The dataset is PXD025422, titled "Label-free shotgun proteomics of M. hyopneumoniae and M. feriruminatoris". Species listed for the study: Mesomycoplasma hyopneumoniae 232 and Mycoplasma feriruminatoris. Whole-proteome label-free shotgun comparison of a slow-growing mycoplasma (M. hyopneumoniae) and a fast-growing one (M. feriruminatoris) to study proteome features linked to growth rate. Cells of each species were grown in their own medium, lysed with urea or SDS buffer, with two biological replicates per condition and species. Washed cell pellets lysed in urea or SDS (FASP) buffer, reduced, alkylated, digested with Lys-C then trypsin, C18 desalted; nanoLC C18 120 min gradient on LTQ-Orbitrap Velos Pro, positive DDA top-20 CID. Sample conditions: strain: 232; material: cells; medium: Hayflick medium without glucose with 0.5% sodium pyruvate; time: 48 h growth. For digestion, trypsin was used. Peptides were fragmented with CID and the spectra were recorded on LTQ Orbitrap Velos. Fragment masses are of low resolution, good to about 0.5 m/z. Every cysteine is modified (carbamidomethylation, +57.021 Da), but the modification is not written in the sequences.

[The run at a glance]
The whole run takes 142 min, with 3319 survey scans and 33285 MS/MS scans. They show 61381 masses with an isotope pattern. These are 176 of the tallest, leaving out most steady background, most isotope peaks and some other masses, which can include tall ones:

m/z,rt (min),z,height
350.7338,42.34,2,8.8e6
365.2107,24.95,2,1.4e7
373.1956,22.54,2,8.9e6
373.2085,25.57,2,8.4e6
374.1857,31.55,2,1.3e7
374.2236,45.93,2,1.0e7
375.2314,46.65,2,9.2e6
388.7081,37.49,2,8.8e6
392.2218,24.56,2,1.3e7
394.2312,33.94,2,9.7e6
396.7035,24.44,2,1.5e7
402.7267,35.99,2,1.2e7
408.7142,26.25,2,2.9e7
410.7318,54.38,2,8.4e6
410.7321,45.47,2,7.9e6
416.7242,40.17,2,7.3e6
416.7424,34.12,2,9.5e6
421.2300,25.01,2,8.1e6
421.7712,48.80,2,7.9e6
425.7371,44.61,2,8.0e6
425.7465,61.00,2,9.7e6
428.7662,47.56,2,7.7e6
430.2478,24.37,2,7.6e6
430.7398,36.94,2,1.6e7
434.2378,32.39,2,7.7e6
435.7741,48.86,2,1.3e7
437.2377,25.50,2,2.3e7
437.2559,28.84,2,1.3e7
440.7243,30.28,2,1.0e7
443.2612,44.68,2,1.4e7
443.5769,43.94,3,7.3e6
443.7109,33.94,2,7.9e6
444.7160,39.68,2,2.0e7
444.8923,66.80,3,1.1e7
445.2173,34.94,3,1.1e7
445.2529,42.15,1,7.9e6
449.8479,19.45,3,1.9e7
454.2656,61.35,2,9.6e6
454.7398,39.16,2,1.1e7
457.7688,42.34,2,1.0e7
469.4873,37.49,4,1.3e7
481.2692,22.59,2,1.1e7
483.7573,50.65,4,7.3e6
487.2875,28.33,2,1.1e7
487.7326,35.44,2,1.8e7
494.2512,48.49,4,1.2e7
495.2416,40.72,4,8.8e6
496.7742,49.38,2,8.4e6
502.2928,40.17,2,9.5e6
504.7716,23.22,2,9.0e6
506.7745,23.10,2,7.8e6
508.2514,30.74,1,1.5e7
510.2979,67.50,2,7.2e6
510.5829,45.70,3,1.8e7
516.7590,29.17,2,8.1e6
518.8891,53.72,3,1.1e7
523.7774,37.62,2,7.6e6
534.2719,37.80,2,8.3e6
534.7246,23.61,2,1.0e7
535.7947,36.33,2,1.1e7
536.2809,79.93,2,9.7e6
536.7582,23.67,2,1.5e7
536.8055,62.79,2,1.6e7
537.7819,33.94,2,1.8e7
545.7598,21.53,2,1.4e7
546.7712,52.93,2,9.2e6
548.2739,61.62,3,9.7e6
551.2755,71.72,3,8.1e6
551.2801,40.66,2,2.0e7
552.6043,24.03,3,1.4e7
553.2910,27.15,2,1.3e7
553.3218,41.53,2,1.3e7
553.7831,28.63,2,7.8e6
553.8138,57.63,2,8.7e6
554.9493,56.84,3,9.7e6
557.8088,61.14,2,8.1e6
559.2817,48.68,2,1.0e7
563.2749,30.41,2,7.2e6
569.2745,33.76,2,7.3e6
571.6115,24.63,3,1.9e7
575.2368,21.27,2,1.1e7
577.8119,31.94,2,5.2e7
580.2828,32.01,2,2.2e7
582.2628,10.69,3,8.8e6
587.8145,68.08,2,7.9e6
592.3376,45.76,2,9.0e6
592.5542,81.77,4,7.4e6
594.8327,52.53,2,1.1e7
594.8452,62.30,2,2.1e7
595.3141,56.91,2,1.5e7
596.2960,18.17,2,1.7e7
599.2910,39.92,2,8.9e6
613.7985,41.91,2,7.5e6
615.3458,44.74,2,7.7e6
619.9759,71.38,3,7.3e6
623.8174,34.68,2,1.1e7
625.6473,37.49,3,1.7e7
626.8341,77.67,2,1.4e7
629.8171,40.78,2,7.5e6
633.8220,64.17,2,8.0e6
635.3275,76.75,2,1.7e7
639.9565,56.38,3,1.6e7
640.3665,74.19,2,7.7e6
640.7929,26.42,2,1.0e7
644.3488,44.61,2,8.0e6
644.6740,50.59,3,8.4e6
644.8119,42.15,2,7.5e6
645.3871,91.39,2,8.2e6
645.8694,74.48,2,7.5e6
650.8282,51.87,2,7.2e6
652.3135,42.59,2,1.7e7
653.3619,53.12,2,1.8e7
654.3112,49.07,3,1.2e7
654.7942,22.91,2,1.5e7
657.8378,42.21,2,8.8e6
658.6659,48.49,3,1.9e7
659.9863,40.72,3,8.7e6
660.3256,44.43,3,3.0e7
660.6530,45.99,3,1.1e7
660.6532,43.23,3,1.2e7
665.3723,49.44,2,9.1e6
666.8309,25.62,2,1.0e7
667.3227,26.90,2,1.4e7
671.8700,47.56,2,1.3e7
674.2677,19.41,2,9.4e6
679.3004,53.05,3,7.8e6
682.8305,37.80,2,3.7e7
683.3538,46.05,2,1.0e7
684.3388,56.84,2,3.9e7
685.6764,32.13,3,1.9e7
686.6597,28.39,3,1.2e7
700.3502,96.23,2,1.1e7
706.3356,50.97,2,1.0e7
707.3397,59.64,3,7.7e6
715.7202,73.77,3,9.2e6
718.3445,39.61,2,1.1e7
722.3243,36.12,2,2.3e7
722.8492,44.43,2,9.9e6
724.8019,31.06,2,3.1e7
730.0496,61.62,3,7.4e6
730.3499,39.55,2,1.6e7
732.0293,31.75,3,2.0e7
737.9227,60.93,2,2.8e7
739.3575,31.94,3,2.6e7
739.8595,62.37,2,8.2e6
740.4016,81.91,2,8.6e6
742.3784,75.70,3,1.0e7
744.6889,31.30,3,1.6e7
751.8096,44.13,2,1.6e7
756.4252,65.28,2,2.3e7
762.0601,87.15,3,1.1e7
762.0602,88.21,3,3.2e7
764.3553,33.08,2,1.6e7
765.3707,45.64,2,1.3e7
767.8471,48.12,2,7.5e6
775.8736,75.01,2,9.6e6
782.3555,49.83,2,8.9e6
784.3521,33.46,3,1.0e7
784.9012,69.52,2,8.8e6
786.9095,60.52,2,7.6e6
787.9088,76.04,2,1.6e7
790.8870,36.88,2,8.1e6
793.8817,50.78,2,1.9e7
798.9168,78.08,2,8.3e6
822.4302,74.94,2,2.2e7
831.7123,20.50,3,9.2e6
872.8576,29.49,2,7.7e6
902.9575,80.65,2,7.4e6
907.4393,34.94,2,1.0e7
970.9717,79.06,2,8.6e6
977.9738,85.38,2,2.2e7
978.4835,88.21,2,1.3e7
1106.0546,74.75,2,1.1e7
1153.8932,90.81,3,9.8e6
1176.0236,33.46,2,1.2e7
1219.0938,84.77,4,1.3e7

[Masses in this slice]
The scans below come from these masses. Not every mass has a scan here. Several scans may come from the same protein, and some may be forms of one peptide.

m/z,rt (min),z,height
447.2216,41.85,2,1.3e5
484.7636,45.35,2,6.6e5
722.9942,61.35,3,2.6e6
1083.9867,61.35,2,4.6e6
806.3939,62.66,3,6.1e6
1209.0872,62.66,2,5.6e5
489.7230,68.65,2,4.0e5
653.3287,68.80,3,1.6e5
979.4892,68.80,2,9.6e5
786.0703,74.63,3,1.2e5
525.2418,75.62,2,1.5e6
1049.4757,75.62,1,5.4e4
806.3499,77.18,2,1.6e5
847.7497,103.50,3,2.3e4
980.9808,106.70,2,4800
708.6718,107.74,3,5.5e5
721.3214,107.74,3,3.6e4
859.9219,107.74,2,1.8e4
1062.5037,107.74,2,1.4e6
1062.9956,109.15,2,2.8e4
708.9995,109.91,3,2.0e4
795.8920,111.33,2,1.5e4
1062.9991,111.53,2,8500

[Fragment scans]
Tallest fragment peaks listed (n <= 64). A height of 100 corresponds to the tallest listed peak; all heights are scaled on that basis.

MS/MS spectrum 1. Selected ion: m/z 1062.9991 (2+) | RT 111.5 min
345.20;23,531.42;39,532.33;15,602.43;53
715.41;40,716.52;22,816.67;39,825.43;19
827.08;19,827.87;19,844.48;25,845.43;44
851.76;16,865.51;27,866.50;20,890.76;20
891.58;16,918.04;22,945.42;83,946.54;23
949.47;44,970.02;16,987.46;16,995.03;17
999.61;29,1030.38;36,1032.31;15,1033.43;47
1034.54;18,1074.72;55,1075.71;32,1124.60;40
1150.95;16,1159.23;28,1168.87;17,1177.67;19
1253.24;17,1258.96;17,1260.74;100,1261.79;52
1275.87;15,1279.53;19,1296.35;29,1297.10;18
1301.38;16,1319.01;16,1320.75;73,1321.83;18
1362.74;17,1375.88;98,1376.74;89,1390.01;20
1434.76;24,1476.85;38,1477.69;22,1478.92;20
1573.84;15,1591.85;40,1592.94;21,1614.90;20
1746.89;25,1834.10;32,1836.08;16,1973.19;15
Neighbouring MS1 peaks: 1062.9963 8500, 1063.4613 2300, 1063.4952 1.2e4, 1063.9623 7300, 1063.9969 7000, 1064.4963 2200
Plausible peptides:
1) YQNQDTN(deam)WETELASVLGR - 98%
Annotation: 345.20: y3, 531.42: y5, 532.33: y5+i, 602.43: y6, 715.41: y7, 716.52: y7+i, 844.48: y8, 865.51: b7, 945.42: y9, 946.54: y9+i, 1033.43: b8-H2O, 1074.72: y10, 1075.71: y10+i, 1260.74: y11, 1261.79: y11+i, 1375.88: y12, 1376.74: y12+i, 1476.85: y13, 1477.69: y13+i, 1573.84: y14-H2O, 1591.85: y14, 1592.94: y14+i, 1834.10: y16

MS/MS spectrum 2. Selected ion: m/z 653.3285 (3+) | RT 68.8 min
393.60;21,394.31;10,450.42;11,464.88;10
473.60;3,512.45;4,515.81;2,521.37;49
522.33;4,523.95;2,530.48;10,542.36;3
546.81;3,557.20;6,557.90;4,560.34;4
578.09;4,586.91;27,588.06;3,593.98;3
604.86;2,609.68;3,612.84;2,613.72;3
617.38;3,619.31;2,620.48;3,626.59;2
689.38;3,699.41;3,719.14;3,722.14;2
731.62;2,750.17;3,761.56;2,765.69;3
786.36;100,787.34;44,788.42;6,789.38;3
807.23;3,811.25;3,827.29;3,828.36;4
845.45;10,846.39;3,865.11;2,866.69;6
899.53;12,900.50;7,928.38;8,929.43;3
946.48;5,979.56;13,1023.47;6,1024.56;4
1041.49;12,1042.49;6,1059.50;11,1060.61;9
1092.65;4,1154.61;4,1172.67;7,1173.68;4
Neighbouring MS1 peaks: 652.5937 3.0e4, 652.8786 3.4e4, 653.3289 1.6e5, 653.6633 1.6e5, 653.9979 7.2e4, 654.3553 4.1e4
Plausible peptides:
1) IDDESATITIIPEQQER - 99%
Annotation: 393.60: y6^2, 450.42: y7^2, 464.88: b9-H2O^2, 521.37: b10-H2O^2, 530.48: b10^2, 586.91: b11^2, 689.38: y5, 786.36: y6, 787.34: y6+i, 845.45: b8, 846.39: b8+i, 899.53: y7, 900.50: y7+i, 946.48: b9, 1041.49: b10-H2O, 1042.49: b10-H2O+i, 1059.50: b10, 1154.61: b11-H2O, 1172.67: b11, 1173.68: b11+i

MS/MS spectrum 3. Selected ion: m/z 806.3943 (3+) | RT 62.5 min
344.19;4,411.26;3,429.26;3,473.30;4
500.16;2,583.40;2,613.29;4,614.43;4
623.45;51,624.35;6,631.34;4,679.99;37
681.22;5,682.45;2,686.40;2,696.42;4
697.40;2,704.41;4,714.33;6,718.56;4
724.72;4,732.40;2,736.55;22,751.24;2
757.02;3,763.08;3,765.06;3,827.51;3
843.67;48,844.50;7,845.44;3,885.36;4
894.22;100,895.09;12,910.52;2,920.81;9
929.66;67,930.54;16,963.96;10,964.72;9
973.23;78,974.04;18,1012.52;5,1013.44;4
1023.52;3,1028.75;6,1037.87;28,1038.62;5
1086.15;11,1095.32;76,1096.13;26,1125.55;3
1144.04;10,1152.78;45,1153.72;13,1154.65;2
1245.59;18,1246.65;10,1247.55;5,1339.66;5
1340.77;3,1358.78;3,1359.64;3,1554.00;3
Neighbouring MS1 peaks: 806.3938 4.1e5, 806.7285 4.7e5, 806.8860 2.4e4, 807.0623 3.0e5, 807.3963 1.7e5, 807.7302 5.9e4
Against scan 2, the neutral mass is about 459.20 Da heavier. Shifted by that mass, divided by the ion's charge: scan 2's y6 to 1245.59 (y10 here), y6^2 to 623.45 (y10^2 here), y7 to 1358.78 (y11 here), y7^2 to 679.99 (y11^2 here).
Plausible peptides:
1) IDDESATITIIPEQQEREDSK - 99%
Annotation: 344.19: b3, 473.30: b4, 613.29: b6-H2O, 623.45: y10^2, 631.34: b6, 679.99: y11^2, 714.33: b7-H2O, 732.40: b7, 736.55: y12^2, 843.67: y14^2, 894.22: y15^2, 920.81: y16-H2O^2 or y16-NH3^2, 929.66: y16^2, 963.96: y17-H2O^2, 973.23: y17^2, 1037.87: y18^2, 1086.15: y19-H2O^2, 1095.32: y19^2, 1144.04: y20-NH3^2 or y20-H2O^2, 1152.78: y20^2, 1245.59: y10, 1246.65: y10+i, 1358.78: y11

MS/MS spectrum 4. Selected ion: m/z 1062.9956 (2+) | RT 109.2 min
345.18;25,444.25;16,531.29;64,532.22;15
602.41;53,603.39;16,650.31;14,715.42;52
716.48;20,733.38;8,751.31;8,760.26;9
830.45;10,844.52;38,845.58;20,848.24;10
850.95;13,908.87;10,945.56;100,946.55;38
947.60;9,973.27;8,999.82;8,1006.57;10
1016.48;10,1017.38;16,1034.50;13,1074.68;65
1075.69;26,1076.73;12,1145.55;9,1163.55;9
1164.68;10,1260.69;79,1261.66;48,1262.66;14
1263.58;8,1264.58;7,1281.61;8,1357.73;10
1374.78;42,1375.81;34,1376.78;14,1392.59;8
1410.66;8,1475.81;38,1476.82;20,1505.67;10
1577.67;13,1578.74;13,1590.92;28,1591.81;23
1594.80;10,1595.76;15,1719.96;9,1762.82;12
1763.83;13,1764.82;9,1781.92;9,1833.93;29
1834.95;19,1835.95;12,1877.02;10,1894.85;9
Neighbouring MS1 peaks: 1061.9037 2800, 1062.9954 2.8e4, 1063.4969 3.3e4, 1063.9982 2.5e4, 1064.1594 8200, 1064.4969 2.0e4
The same precursor as scan 1, but 2 min earlier. A modification may sit on another residue here, which would move the fragments between the two sites. Shared peaks include scan 1's y5, y6, y7, y8, y9, y10, y11 and y16.
Plausible peptides:
1) YQN(deam)QDTNWETELASVLGR - 55%
2) YQNQ(deam)DTNWETELASVLGR - 30%
3) YQ(deam)NQDTNWETELASVLGR - 5%
The site of the modification is ambiguous.
Annotation, assuming the first: 345.18: y3, 444.25: y4, 531.29: y5, 532.22: y5+i, 602.41: y6, 603.39: y6+i, 650.31: b5, 715.42: y7, 716.48: y7+i, 733.38: b6-H2O, 751.31: b6, 844.52: y8, 845.58: y8+i, 848.24: b7-NH3, 850.95: y15-H2O^2, 945.56: y9, 946.55: y9+i, 1034.50: b8-NH3, 1074.68: y10, 1075.69: y10+i, 1163.55: b9-NH3, 1260.69: y11, 1261.66: y11+i, 1281.61: b10, 1357.73: y12-NH3, 1374.78: y12, 1375.81: y12+i, 1392.59: b11-H2O, 1410.66: b11, 1475.81: y13, 1476.82: y13+i, 1505.67: b12-H2O, 1577.67: b13-NH3, 1578.74: b13-NH3+i, 1590.92: y14, 1591.81: y14+i, 1594.80: b13, 1762.82: b15-H2O, 1763.83: b15-H2O+i, 1833.93: y16, 1834.95: y16+i

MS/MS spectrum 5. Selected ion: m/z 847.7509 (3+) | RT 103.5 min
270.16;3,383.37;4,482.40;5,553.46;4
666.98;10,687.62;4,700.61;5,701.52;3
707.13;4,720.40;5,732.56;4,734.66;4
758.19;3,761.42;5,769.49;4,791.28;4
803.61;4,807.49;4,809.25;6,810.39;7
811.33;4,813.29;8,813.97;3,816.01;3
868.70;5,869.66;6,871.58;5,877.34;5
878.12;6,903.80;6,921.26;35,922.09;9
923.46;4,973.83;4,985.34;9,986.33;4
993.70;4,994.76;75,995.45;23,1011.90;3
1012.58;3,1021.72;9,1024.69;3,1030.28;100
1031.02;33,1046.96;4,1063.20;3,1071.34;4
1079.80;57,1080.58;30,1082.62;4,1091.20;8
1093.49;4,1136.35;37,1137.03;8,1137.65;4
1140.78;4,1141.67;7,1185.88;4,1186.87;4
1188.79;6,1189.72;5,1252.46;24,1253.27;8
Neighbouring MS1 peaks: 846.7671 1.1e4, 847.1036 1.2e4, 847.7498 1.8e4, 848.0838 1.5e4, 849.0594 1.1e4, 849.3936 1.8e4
Plausible peptides: no reliable match

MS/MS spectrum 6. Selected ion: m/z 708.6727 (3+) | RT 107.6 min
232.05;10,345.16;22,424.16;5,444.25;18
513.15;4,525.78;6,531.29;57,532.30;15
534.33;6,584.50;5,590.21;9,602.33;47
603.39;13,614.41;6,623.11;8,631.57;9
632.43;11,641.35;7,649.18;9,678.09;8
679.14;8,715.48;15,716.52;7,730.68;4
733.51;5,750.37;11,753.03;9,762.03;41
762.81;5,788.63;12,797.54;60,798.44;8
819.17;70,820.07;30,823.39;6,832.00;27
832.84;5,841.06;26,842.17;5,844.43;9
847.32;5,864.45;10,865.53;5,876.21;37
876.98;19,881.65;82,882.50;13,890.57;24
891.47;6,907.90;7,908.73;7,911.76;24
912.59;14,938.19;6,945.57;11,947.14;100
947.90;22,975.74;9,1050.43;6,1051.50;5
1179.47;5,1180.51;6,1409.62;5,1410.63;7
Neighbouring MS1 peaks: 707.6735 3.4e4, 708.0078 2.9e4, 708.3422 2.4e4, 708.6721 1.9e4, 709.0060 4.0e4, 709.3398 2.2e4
Compared with scan 1, this peptide measures about 0.99 Da lighter. The peaks in common include that scan's y3, y5, y6, y7, y8 and y9.
Plausible peptides:
1) YQNQDTNWETELASVLGR - 99%
Annotation: 232.05: y2, 345.16: y3, 444.25: y4, 531.29: y5, 532.30: y5+i, 534.33: b4, 590.21: b9^2, 602.33: y6, 603.39: y6+i, 649.18: b5, 715.48: y7, 716.52: y7+i, 750.37: b6, 753.03: b12-H2O^2, 762.03: b12^2, 797.54: b13^2, 832.00: b14-H2O^2, 841.06: b14^2, 844.43: y8, 847.32: b7-NH3, 864.45: b7, 865.53: b7+i, 881.65: b15-H2O^2, 890.57: b15^2, 907.90: y16-H2O^2, 945.57: y9, 947.14: b16^2, 975.74: b17^2, 1050.43: b8, 1051.50: b8+i, 1179.47: b9, 1409.62: b11

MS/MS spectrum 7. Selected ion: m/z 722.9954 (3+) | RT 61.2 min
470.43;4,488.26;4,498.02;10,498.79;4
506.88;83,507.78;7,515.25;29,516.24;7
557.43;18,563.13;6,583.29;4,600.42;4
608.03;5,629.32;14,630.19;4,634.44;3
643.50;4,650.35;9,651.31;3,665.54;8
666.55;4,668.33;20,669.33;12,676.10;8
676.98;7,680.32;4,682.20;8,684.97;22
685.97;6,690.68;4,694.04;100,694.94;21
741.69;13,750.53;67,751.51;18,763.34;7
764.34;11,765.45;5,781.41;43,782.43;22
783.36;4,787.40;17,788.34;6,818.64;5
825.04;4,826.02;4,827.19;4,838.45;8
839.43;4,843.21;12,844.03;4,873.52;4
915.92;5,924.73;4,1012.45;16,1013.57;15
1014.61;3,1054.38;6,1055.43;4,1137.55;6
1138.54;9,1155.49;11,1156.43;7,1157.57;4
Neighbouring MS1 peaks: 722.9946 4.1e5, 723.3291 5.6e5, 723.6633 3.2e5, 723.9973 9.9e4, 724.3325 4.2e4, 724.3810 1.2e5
Plausible peptides:
1) GFDYGQIGDTTPQASNPQDR - 99%
Annotation: 506.88: y9^2, 515.25: y4, 516.24: y4+i, 557.43: y10^2, 629.32: y5, 630.19: y5+i, 650.35: b6-H2O, 665.54: y12^2, 668.33: b6, 669.33: b6+i, 684.97: y13-H2O^2, 694.04: y13^2, 750.53: y14^2, 763.34: b7-H2O, 764.34: b7-NH3, 765.45: b7-NH3+i, 781.41: b7, 782.43: b7+i, 787.40: y7, 788.34: y7+i, 838.45: b8, 839.43: b8+i, 843.21: y16^2, 1012.45: y9, 1054.38: b10, 1137.55: b11-H2O, 1138.54: b11-NH3, 1155.49: b11, 1156.43: b11+i

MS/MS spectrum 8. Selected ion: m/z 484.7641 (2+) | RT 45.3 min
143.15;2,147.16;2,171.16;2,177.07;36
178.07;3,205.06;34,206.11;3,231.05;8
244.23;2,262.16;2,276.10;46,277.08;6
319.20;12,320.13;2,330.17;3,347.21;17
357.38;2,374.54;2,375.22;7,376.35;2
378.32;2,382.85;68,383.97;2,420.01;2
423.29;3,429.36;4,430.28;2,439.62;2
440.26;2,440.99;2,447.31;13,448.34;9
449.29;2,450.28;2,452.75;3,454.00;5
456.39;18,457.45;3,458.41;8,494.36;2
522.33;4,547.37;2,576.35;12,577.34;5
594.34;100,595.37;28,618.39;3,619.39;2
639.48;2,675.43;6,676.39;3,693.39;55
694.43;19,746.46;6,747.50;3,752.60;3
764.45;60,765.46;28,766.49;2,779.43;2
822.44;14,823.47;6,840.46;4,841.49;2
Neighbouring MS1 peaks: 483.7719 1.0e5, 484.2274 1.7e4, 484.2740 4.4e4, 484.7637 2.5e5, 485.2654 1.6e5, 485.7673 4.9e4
Plausible peptides:
1) GFAVFKGDK - 99%
Annotation: 147.16: y1, 177.07: a2, 205.06: b2, 244.23: y2-H2O, 262.16: y2, 276.10: b3, 319.20: y3, 347.21: y6^2 or a4, 375.22: b4, 376.35: b4+i, 382.85: y7^2, 429.36: y4-H2O, 447.31: y4, 456.39: y8^2, 522.33: b5, 576.35: y5-H2O, 594.34: y5, 595.37: y5+i, 675.43: y6-H2O, 693.39: y6, 694.43: y6+i, 746.46: y7-H2O, 764.45: y7, 765.46: y7+i, 822.44: b8, 823.47: b8+i

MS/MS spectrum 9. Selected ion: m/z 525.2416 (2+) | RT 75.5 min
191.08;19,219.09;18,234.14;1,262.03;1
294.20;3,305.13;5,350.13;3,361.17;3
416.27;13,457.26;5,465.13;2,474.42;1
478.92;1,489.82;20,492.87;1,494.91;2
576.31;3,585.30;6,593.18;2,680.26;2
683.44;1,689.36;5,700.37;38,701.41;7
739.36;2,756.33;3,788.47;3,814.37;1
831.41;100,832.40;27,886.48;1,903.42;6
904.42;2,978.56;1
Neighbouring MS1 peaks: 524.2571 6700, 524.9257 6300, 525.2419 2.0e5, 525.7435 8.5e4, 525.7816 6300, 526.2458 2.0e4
Plausible peptides:
1) AFMDQYFK - 99%
Annotation: 191.08: a2, 219.09: b2, 294.20: y2, 350.13: b3, 416.27: y6^2, 457.26: y3, 489.82: y7^2, 576.31: b5-NH3, 585.30: y4, 593.18: b5, 700.37: y5, 701.41: y5+i, 756.33: b6, 831.41: y6, 832.40: y6+i, 903.42: b7, 904.42: b7+i

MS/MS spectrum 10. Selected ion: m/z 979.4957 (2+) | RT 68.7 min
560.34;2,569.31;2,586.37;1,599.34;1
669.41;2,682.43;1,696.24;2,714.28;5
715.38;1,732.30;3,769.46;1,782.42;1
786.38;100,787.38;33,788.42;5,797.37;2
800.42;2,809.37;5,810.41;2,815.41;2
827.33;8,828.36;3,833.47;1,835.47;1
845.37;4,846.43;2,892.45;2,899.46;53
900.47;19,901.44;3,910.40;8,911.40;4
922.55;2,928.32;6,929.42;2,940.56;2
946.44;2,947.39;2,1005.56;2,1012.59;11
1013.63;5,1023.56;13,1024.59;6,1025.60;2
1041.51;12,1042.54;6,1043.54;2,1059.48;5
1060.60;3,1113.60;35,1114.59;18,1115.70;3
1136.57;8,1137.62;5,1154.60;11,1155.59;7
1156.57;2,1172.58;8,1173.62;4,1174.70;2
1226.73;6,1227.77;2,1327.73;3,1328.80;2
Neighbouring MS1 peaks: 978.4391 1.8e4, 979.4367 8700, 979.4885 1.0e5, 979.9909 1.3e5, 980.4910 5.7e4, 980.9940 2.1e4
Same neutral mass as scan 2, at another charge and at about the same time. Shared peaks include that scan's b8, b9, b10, b11, y6 and y7.
Plausible peptides:
1) IDDESATITIIPEQQER - 90%
Annotation: 714.28: b7-H2O, 715.38: b7-H2O+i, 732.30: b7, 786.38: y6, 787.38: y6+i, 827.33: b8-H2O, 828.36: b8-H2O+i, 845.37: b8, 846.43: b8+i, 899.46: y7, 900.47: y7+i, 946.44: b9, 1012.59: y8, 1013.63: y8+i, 1041.51: b10-H2O, 1042.54: b10-H2O+i, 1059.48: b10, 1060.60: b10+i, 1113.60: y9, 1114.59: y9+i, 1154.60: b11-H2O, 1155.59: b11-H2O+i, 1172.58: b11, 1173.62: b11+i, 1226.73: y10, 1227.77: y10+i, 1327.73: y11, 1328.80: y11+i

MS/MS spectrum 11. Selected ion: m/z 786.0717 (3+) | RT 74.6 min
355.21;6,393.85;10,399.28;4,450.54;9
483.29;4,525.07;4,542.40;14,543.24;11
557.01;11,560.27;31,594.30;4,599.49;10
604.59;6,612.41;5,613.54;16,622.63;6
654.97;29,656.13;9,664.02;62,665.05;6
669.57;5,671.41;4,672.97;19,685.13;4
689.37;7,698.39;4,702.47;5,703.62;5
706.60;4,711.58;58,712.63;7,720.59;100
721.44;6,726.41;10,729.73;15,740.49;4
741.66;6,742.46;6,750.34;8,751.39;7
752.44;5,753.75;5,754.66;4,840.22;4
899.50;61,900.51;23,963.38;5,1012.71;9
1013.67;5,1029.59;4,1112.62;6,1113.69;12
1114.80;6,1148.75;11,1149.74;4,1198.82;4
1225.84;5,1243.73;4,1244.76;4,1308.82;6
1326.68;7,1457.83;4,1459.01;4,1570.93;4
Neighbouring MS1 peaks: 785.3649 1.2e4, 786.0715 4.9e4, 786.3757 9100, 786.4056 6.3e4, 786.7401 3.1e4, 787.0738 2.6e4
Relative to scan 10, the neutral mass is about 398.22 Da heavier. Shared peaks include that scan's y7, y8 and y9. Shifted by that mass: that scan's b8 to 1243.73 (b11 here), b10 to 1457.83 (b13 here), b11 to 1570.93 (b14 here).
Plausible peptides:
1) EIRIDDESATITIIPEQQER - 99%
Annotation: 393.85: y6^2, 399.28: b3, 450.54: y7^2, 542.40: y4-H2O, 557.01: b10-H2O^2, 560.27: y4, 599.49: a5, 613.54: b11-H2O^2, 664.02: b12-H2O^2, 671.41: y5-H2O, 672.97: b12^2, 689.37: y5, 720.59: b13-H2O^2, 729.73: b13^2, 742.46: b6, 899.50: y7, 900.51: y7+i, 1012.71: y8, 1013.67: y8+i, 1029.59: b9, 1112.62: b10-H2O, 1113.69: y9, 1114.80: y9+i, 1243.73: b11, 1244.76: b11+i, 1326.68: b12-H2O, 1457.83: b13, 1459.01: b13+i, 1570.93: b14

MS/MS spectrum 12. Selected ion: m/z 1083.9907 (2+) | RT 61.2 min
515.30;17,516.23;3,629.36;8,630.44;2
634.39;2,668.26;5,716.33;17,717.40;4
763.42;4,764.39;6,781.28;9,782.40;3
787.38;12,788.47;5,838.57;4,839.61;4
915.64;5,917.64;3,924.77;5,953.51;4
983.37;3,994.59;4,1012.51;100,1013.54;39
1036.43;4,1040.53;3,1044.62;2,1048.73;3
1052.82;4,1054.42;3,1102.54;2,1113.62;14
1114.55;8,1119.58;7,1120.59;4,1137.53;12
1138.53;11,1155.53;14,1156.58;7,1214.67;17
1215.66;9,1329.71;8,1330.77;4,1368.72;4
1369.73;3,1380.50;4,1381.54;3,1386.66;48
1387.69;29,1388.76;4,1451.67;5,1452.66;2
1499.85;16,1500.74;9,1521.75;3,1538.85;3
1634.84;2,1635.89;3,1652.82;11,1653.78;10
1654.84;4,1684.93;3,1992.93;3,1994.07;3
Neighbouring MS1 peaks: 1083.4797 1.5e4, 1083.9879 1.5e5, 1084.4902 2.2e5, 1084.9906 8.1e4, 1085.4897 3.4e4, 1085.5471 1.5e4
The same neutral mass as scan 7, at another charge and at about the same time. Shared peaks include that scan's b6, b7, b10, b11, y4, y5, y7 and y9.
Plausible peptides:
1) GFDYGQIGDTTPQASNPQDR - 99%
Annotation: 515.30: y4, 516.23: y4+i, 629.36: y5, 630.44: y5+i, 668.26: b6, 716.33: y6, 717.40: y6+i, 763.42: b7-H2O, 764.39: b7-NH3, 781.28: b7, 782.40: b7+i, 787.38: y7, 788.47: y7+i, 953.51: b9, 994.59: y9-H2O, 1012.51: y9, 1013.54: y9+i, 1036.43: b10-H2O, 1054.42: b10, 1113.62: y10, 1114.55: y10+i, 1137.53: b11-H2O, 1155.53: b11, 1156.58: b11+i, 1214.67: y11, 1215.66: y11+i, 1329.71: y12, 1330.77: y12+i, 1368.72: y13-H2O, 1386.66: y13, 1387.69: y13+i, 1451.67: b14, 1452.66: b14+i, 1499.85: y14, 1500.74: y14+i, 1521.75: b15-NH3, 1538.85: b15, 1634.84: b16-H2O, 1635.89: b16-NH3, 1652.82: b16, 1653.78: b16+i, 1684.93: y16, 1992.93: b19, 1994.07: b19+i

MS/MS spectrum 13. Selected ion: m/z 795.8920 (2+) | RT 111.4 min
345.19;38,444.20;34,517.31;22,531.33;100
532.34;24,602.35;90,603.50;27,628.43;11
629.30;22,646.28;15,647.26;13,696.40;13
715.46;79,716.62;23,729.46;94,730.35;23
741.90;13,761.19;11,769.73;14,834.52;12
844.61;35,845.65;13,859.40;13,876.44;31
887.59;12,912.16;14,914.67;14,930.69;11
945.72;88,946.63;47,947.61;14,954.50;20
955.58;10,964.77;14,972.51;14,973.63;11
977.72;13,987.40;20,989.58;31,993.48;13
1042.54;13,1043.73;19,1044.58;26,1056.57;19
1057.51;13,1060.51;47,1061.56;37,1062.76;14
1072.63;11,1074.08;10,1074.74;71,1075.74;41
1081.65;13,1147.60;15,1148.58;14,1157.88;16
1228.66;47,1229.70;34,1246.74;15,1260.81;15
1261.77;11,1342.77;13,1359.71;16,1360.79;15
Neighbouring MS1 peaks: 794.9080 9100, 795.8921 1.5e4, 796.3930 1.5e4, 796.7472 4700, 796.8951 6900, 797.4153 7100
Against scan 6, the neutral mass is about 533.23 Da lighter. Shared peaks include that scan's y3, y4, y5, y6, y7, y8 and y9. Moved by the same mass: scan 6's b8 to 517.31 (b4 here), b9 to 646.28 (b5 here), b11 to 876.44 (b7 here).
Plausible peptides:
1) DTNWETELASVLGR - 99%
Annotation: 345.19: y3, 444.20: y4, 517.31: b4, 531.33: y5, 532.34: y5+i, 602.35: y6, 603.50: y6+i, 628.43: b5-H2O, 629.30: b5-NH3, 646.28: b5, 715.46: y7, 716.62: y7+i, 729.46: b6-H2O or y13-H2O^2, 844.61: y8, 845.65: y8+i, 859.40: b7-NH3, 876.44: b7, 945.72: y9, 946.63: y9+i, 972.51: b8-NH3, 973.63: b8-NH3+i, 989.58: b8, 1042.54: b9-H2O, 1056.57: y10-H2O, 1057.51: y10-H2O+i, 1060.51: b9, 1061.56: b9+i, 1074.74: y10, 1075.74: y10+i, 1147.60: b10, 1148.58: b10+i, 1228.66: b11-H2O, 1229.70: b11-H2O+i, 1246.74: b11, 1260.81: y11, 1261.77: y11+i, 1342.77: b12-NH3, 1359.71: b12, 1360.79: b12+i

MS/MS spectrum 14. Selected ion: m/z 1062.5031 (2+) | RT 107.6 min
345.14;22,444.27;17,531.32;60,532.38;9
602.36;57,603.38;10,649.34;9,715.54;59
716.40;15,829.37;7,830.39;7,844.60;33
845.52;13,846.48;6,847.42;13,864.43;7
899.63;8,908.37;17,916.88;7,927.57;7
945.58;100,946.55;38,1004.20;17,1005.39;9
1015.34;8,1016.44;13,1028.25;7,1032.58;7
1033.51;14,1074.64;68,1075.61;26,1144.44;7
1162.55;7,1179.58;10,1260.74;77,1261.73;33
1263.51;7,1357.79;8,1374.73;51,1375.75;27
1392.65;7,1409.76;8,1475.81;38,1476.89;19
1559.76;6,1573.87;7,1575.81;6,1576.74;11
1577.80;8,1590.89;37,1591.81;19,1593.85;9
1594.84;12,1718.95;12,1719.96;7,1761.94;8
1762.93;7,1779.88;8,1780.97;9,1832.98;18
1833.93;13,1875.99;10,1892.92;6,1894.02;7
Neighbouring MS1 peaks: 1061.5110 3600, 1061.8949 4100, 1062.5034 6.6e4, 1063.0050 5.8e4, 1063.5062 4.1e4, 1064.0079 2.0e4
Same neutral mass as scan 6, in a different charge state and at about the same time. Shared peaks include scan 6's b11, y3, y4, y5, y6, y7, y8 and y9.
Plausible peptides:
1) YQNQDTNWETELASVLGR - 99%
Annotation: 345.14: y3, 444.27: y4, 531.32: y5, 532.38: y5+i, 602.36: y6, 603.38: y6+i, 649.34: b5, 715.54: y7, 716.40: y7+i, 844.60: y8, 845.52: y8+i, 847.42: b7-NH3, 864.43: b7, 916.88: y16^2, 927.57: y9-H2O, 945.58: y9, 946.55: y9+i, 1032.58: b8-H2O, 1033.51: b8-NH3, 1074.64: y10, 1075.61: y10+i, 1162.55: b9-NH3, 1179.58: b9, 1260.74: y11, 1261.73: y11+i, 1263.51: b10-NH3, 1357.79: y12-NH3, 1374.73: y12, 1375.75: y12+i, 1392.65: b11-NH3, 1409.76: b11, 1475.81: y13, 1476.89: y13+i, 1573.87: y14-NH3, 1575.81: b13-H2O, 1576.74: b13-NH3, 1577.80: b13-NH3+i, 1590.89: y14, 1591.81: y14+i, 1593.85: b13, 1718.95: y15, 1719.96: y15+i, 1761.94: b15-H2O, 1779.88: b15, 1780.97: b15+i, 1832.98: y16, 1833.93: y16+i, 1875.99: b16-NH3, 1892.92: b16, 1894.02: b16+i

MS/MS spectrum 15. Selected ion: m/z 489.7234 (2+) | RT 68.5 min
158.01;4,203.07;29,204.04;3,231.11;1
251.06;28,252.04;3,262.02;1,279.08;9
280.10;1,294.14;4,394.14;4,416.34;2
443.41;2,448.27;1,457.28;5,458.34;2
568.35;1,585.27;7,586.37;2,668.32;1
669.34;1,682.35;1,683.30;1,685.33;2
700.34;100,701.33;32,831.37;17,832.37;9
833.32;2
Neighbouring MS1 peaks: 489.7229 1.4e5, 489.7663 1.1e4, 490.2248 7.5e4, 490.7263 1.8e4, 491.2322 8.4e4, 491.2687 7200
Against scan 9, the neutral mass is about 71.04 Da lighter. Shared peaks include that scan's y2, y3, y4, y5 and y6. Shifted by that mass: scan 9's b3 to 279.08 (b2 here), b6 to 685.33 (b5 here), b7 to 832.37 (b6 here).
Plausible peptides:
1) FMDQYFK - 99%
Annotation: 251.06: a2, 279.08: b2, 294.14: y2, 394.14: b3, 457.28: y3, 458.34: y3+i, 585.27: y4, 586.37: y4+i, 685.33: b5, 700.34: y5, 701.33: y5+i, 831.37: y6, 832.37: b6, 833.32: b6+i

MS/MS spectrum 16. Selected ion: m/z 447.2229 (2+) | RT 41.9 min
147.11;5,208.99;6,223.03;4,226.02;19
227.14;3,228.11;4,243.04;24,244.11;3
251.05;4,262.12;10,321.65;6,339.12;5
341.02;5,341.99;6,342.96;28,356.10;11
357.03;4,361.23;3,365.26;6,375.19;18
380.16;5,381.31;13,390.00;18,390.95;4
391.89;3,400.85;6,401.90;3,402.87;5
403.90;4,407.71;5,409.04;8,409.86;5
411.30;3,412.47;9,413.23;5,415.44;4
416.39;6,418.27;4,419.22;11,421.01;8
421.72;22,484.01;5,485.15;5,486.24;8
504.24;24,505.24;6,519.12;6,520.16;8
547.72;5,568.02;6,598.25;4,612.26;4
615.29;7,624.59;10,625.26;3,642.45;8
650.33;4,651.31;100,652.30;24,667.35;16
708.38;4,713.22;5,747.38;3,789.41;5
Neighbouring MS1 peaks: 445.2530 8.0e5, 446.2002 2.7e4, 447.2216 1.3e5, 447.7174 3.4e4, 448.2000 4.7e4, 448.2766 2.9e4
Plausible peptides:
1) NQFELDK - 90%
Annotation: 147.11: y1, 226.02: b2-NH3, 243.04: b2, 262.12: y2, 375.19: y3, 381.31: y6-H2O^2, 390.00: b3 or y6^2, 486.24: y4-H2O, 504.24: y4, 505.24: y4+i, 519.12: b4, 615.29: b5-NH3, 651.31: y5, 652.30: y5+i, 747.38: b6

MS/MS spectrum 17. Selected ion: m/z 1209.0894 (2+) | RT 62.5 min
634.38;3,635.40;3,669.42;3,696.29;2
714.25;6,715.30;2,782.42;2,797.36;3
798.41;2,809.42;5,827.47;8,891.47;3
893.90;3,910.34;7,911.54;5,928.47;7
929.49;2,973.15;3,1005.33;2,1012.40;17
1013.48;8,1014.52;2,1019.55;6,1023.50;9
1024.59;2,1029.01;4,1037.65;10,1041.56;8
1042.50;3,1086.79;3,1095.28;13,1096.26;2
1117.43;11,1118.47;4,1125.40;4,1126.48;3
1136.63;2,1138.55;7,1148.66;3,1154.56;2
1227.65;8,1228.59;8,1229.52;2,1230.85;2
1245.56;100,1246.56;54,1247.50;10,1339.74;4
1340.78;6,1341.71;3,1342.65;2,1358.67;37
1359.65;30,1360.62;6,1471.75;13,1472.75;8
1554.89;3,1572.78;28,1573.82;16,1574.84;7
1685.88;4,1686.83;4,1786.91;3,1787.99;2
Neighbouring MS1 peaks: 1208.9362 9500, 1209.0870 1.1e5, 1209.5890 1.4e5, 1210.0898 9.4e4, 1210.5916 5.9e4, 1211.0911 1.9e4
Same neutral mass as scan 3, at another charge and at about the same time. Shared peaks include that scan's y10, y11, y17^2, y18^2 and y19^2.
Plausible peptides:
1) IDDESATITIIPEQQEREDSK - 99%
Annotation: 634.38: y5, 714.25: b7-H2O, 827.47: b8-H2O, 891.47: y7, 928.47: b9-H2O, 973.15: y17^2, 1019.55: y8, 1037.65: y18^2, 1041.56: b10-H2O, 1042.50: b10-H2O+i, 1095.28: y19^2, 1148.66: y9, 1154.56: b11-H2O, 1227.65: y10-H2O, 1228.59: y10-NH3, 1229.52: y10-NH3+i, 1245.56: y10, 1246.56: y10+i, 1358.67: y11, 1359.65: y11+i, 1471.75: y12, 1472.75: y12+i, 1554.89: y13-H2O, 1572.78: y13, 1573.82: y13+i, 1685.88: y14, 1686.83: y14+i, 1786.91: y15, 1787.99: y15+i

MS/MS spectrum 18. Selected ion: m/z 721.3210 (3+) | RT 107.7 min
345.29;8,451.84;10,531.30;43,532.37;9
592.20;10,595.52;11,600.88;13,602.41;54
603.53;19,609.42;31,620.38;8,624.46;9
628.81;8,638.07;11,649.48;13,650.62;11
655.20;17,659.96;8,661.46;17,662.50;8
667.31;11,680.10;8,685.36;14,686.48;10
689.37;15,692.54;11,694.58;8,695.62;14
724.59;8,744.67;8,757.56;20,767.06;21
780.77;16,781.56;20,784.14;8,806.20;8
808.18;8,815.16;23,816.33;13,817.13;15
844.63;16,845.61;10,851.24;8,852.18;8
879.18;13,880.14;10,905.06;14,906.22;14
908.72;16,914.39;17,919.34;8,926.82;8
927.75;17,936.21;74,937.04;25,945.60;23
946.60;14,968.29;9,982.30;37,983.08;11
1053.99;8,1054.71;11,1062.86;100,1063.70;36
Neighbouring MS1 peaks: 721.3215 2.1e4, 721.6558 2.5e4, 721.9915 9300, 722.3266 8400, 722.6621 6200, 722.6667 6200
Plausible peptides: not identified

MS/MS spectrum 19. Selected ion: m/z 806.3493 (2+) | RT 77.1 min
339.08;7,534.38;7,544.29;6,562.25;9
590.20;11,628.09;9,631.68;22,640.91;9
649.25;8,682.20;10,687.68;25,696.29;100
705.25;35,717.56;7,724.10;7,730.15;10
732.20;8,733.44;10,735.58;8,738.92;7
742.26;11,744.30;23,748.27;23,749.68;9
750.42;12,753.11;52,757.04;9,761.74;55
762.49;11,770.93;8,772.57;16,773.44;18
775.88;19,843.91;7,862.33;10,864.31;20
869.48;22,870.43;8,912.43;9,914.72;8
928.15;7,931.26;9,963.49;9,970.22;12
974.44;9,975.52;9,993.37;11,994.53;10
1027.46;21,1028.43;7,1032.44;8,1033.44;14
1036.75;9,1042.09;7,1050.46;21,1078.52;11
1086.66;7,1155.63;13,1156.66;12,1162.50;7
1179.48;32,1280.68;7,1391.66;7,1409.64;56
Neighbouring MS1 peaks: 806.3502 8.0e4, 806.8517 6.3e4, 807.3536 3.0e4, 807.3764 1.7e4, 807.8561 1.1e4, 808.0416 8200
Against scan 14, the neutral mass is about 512.31 Da lighter. Shared peaks include scan 14's b5, b7, b9 and b11. Shifted by that mass: that scan's y10 to 562.25 (y5 here), y11 to 748.27 (y6 here), y12 to 862.33 (y7 here), y13 to 963.49 (y8 here), y14 to 1078.52 (y9 here).
Plausible peptides:
1) YQNQDTNWETELA - 99%
Annotation: 534.38: b4, 544.29: y5-H2O, 562.25: y5, 649.25: b5, 732.20: b6-H2O, 733.44: b6-NH3, 748.27: y6, 750.42: b6, 862.33: y7, 864.31: b7, 963.49: y8, 1032.44: b8-H2O, 1033.44: b8-NH3, 1050.46: b8, 1078.52: y9, 1162.50: b9-NH3, 1179.48: b9, 1280.68: b10, 1391.66: b11-H2O, 1409.64: b11

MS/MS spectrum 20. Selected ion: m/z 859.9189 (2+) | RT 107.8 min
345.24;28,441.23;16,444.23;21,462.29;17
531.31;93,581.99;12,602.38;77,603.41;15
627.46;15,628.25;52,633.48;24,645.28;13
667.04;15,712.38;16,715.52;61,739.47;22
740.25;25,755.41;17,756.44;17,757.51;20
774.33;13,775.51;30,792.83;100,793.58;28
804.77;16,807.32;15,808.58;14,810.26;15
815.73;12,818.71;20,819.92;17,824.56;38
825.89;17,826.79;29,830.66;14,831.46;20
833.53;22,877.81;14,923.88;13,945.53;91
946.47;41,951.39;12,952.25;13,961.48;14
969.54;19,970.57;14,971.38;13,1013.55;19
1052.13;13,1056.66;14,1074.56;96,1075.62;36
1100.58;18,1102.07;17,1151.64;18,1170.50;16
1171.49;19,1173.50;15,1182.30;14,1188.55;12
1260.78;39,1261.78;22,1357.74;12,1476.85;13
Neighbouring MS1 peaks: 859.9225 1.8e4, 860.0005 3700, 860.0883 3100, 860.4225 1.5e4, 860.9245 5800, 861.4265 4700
Relative to scan 13, this peptide measures about 128.05 Da heavier. The peaks in common include scan 13's y4, y5, y6, y7, y9, y10 and y11. Shifted by that mass: that scan's b4 to 645.28 (b5 here), b5 to 774.33 (b6 here), b9 to 1188.55 (b10 here).
Plausible peptides:
1) QDTNWETELASVLGR - 99%
Annotation: 345.24: y3 or b3, 441.23: b4-H2O, 444.23: y4, 531.31: y5, 602.38: y6, 603.41: y6+i, 628.25: b5-NH3, 645.28: b5, 715.52: y7, 774.33: b6, 945.53: y9, 946.47: y9+i, 1074.56: y10, 1075.62: y10+i, 1170.50: b10-H2O, 1171.49: b10-NH3, 1188.55: b10, 1260.78: y11, 1261.78: y11+i

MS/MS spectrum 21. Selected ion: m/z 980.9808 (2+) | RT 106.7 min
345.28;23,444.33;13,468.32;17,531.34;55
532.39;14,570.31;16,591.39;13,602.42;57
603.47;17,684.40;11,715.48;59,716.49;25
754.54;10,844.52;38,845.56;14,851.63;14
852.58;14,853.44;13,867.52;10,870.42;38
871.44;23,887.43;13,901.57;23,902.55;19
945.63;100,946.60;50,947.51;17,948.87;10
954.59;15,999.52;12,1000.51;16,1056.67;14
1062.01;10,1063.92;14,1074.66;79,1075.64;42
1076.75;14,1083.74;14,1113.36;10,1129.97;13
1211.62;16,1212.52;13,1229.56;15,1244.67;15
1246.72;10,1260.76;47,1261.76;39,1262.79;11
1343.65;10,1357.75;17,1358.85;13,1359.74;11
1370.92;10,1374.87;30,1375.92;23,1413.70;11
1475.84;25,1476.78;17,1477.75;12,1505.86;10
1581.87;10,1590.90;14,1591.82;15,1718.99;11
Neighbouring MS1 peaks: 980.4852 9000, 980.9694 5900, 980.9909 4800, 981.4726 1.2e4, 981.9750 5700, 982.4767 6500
Relative to scan 14, this peptide measures about 163.04 Da lighter. The peaks in common include scan 14's y8, y9, y10, y11, y12, y13, y14 and y15.
Plausible peptides:
1) QNQDTNWETELASVLGR - 90%
Annotation: 345.28: y3, 444.33: y4, 468.32: b4-H2O, 531.34: y5, 532.39: y5+i, 570.31: b5-NH3, 602.42: y6, 603.47: y6+i, 684.40: b6-NH3, 715.48: y7, 716.49: y7+i, 844.52: y8, 845.56: y8+i, 870.42: b7-NH3, 871.44: b7-NH3+i, 887.43: b7, 945.63: y9, 946.60: y9+i, 999.52: b8-NH3, 1056.67: y10-H2O, 1074.66: y10, 1075.64: y10+i, 1229.56: b10-NH3, 1260.76: y11, 1261.76: y11+i, 1357.75: y12-NH3, 1358.85: y12-NH3+i, 1374.87: y12, 1375.92: y12+i, 1413.70: b12-NH3, 1475.84: y13, 1476.78: y13+i, 1590.90: y14, 1591.82: y14+i, 1718.99: y15

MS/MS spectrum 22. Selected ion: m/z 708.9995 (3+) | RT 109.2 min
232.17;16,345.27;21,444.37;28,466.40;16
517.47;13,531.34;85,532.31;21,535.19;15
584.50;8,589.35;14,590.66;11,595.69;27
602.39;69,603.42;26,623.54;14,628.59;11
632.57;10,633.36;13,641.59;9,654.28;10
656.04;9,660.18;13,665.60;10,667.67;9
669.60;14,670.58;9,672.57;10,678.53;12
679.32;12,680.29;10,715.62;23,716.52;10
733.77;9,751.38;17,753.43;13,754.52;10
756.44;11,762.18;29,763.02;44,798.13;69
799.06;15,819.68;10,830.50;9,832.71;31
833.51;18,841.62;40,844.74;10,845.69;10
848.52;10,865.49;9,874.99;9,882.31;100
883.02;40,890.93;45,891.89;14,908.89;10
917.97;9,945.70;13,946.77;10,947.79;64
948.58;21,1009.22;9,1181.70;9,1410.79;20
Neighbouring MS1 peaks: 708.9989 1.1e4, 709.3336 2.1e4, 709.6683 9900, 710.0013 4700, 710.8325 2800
Same neutral mass as scan 1, at another charge, but 2 min earlier. A modification may sit on another residue here, which would move the fragments between the two sites. Recurring here: scan 1's b7, y3, y5, y6, y7 and y9.
Plausible peptides:
1) YQN(deam)QDTNWETELASVLGR - 50%
2) YQ(deam)NQDTNWETELASVLGR - 25%
3) YQNQ(deam)DTNWETELASVLGR - 15%
The site of the modification is ambiguous.
Annotation, assuming the first: 232.17: y2, 345.27: y3, 444.37: y4, 531.34: y5, 532.31: y5+i, 535.19: b4, 590.66: b9^2, 602.39: y6, 603.42: y6+i, 641.59: b10^2, 715.62: y7, 716.52: y7+i, 751.38: b6, 753.43: b12-H2O^2, 798.13: b13^2, 832.71: b14-H2O^2, 841.62: b14^2, 865.49: b7, 890.93: b15^2, 945.70: y9, 946.77: y9+i, 947.79: b16^2

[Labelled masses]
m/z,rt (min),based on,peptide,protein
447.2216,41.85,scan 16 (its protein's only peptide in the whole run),NQFELDK,Lipoprotein (A0A223M9G7) (rests on one peptide)
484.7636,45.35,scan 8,GFAVFKGDK,p110
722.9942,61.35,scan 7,GFDYGQIGDTTPQASNPQDR,p110
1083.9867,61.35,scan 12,GFDYGQIGDTTPQASNPQDR,p110
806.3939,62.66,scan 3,IDDESATITIIPEQQEREDSK,p110
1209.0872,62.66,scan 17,IDDESATITIIPEQQEREDSK,p110
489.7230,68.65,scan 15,FMDQYFK,p110
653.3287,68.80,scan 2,IDDESATITIIPEQQER,p110
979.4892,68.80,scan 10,IDDESATITIIPEQQER,p110
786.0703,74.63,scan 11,EIRIDDESATITIIPEQQER,p110
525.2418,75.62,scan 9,AFMDQYFK,p110
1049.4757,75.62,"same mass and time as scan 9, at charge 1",AFMDQYFK,p110
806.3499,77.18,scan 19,YQNQDTNWETELA,p110
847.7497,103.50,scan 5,no label,-
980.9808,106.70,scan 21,QNQDTNWETELASVLGR,p110
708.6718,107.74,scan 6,YQNQDTNWETELASVLGR,p110
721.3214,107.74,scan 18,no label,-
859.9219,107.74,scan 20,QDTNWETELASVLGR,p110
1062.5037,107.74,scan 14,YQNQDTNWETELASVLGR,p110
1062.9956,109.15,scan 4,YQN(deam)QDTNWETELASVLGR (site uncertain),p110
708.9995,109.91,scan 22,YQN(deam)QDTNWETELASVLGR (site uncertain),p110
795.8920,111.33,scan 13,DTNWETELASVLGR,p110
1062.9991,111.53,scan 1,YQNQDTN(deam)WETELASVLGR,p110

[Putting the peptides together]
- Scans 1, 2, 3, 4, 6, 7, 8, 9, 10, 11, 12, 13, 14, 15, 17, 19, 20, 21 and 22: 12 peptides of P110 membrane protein (p110, Q600G1, Mesomycoplasma hyopneumoniae). These scans cover residues 1296-1319, 1335-1372, 1379-1387 and 1400-1407 of its 1410 residues.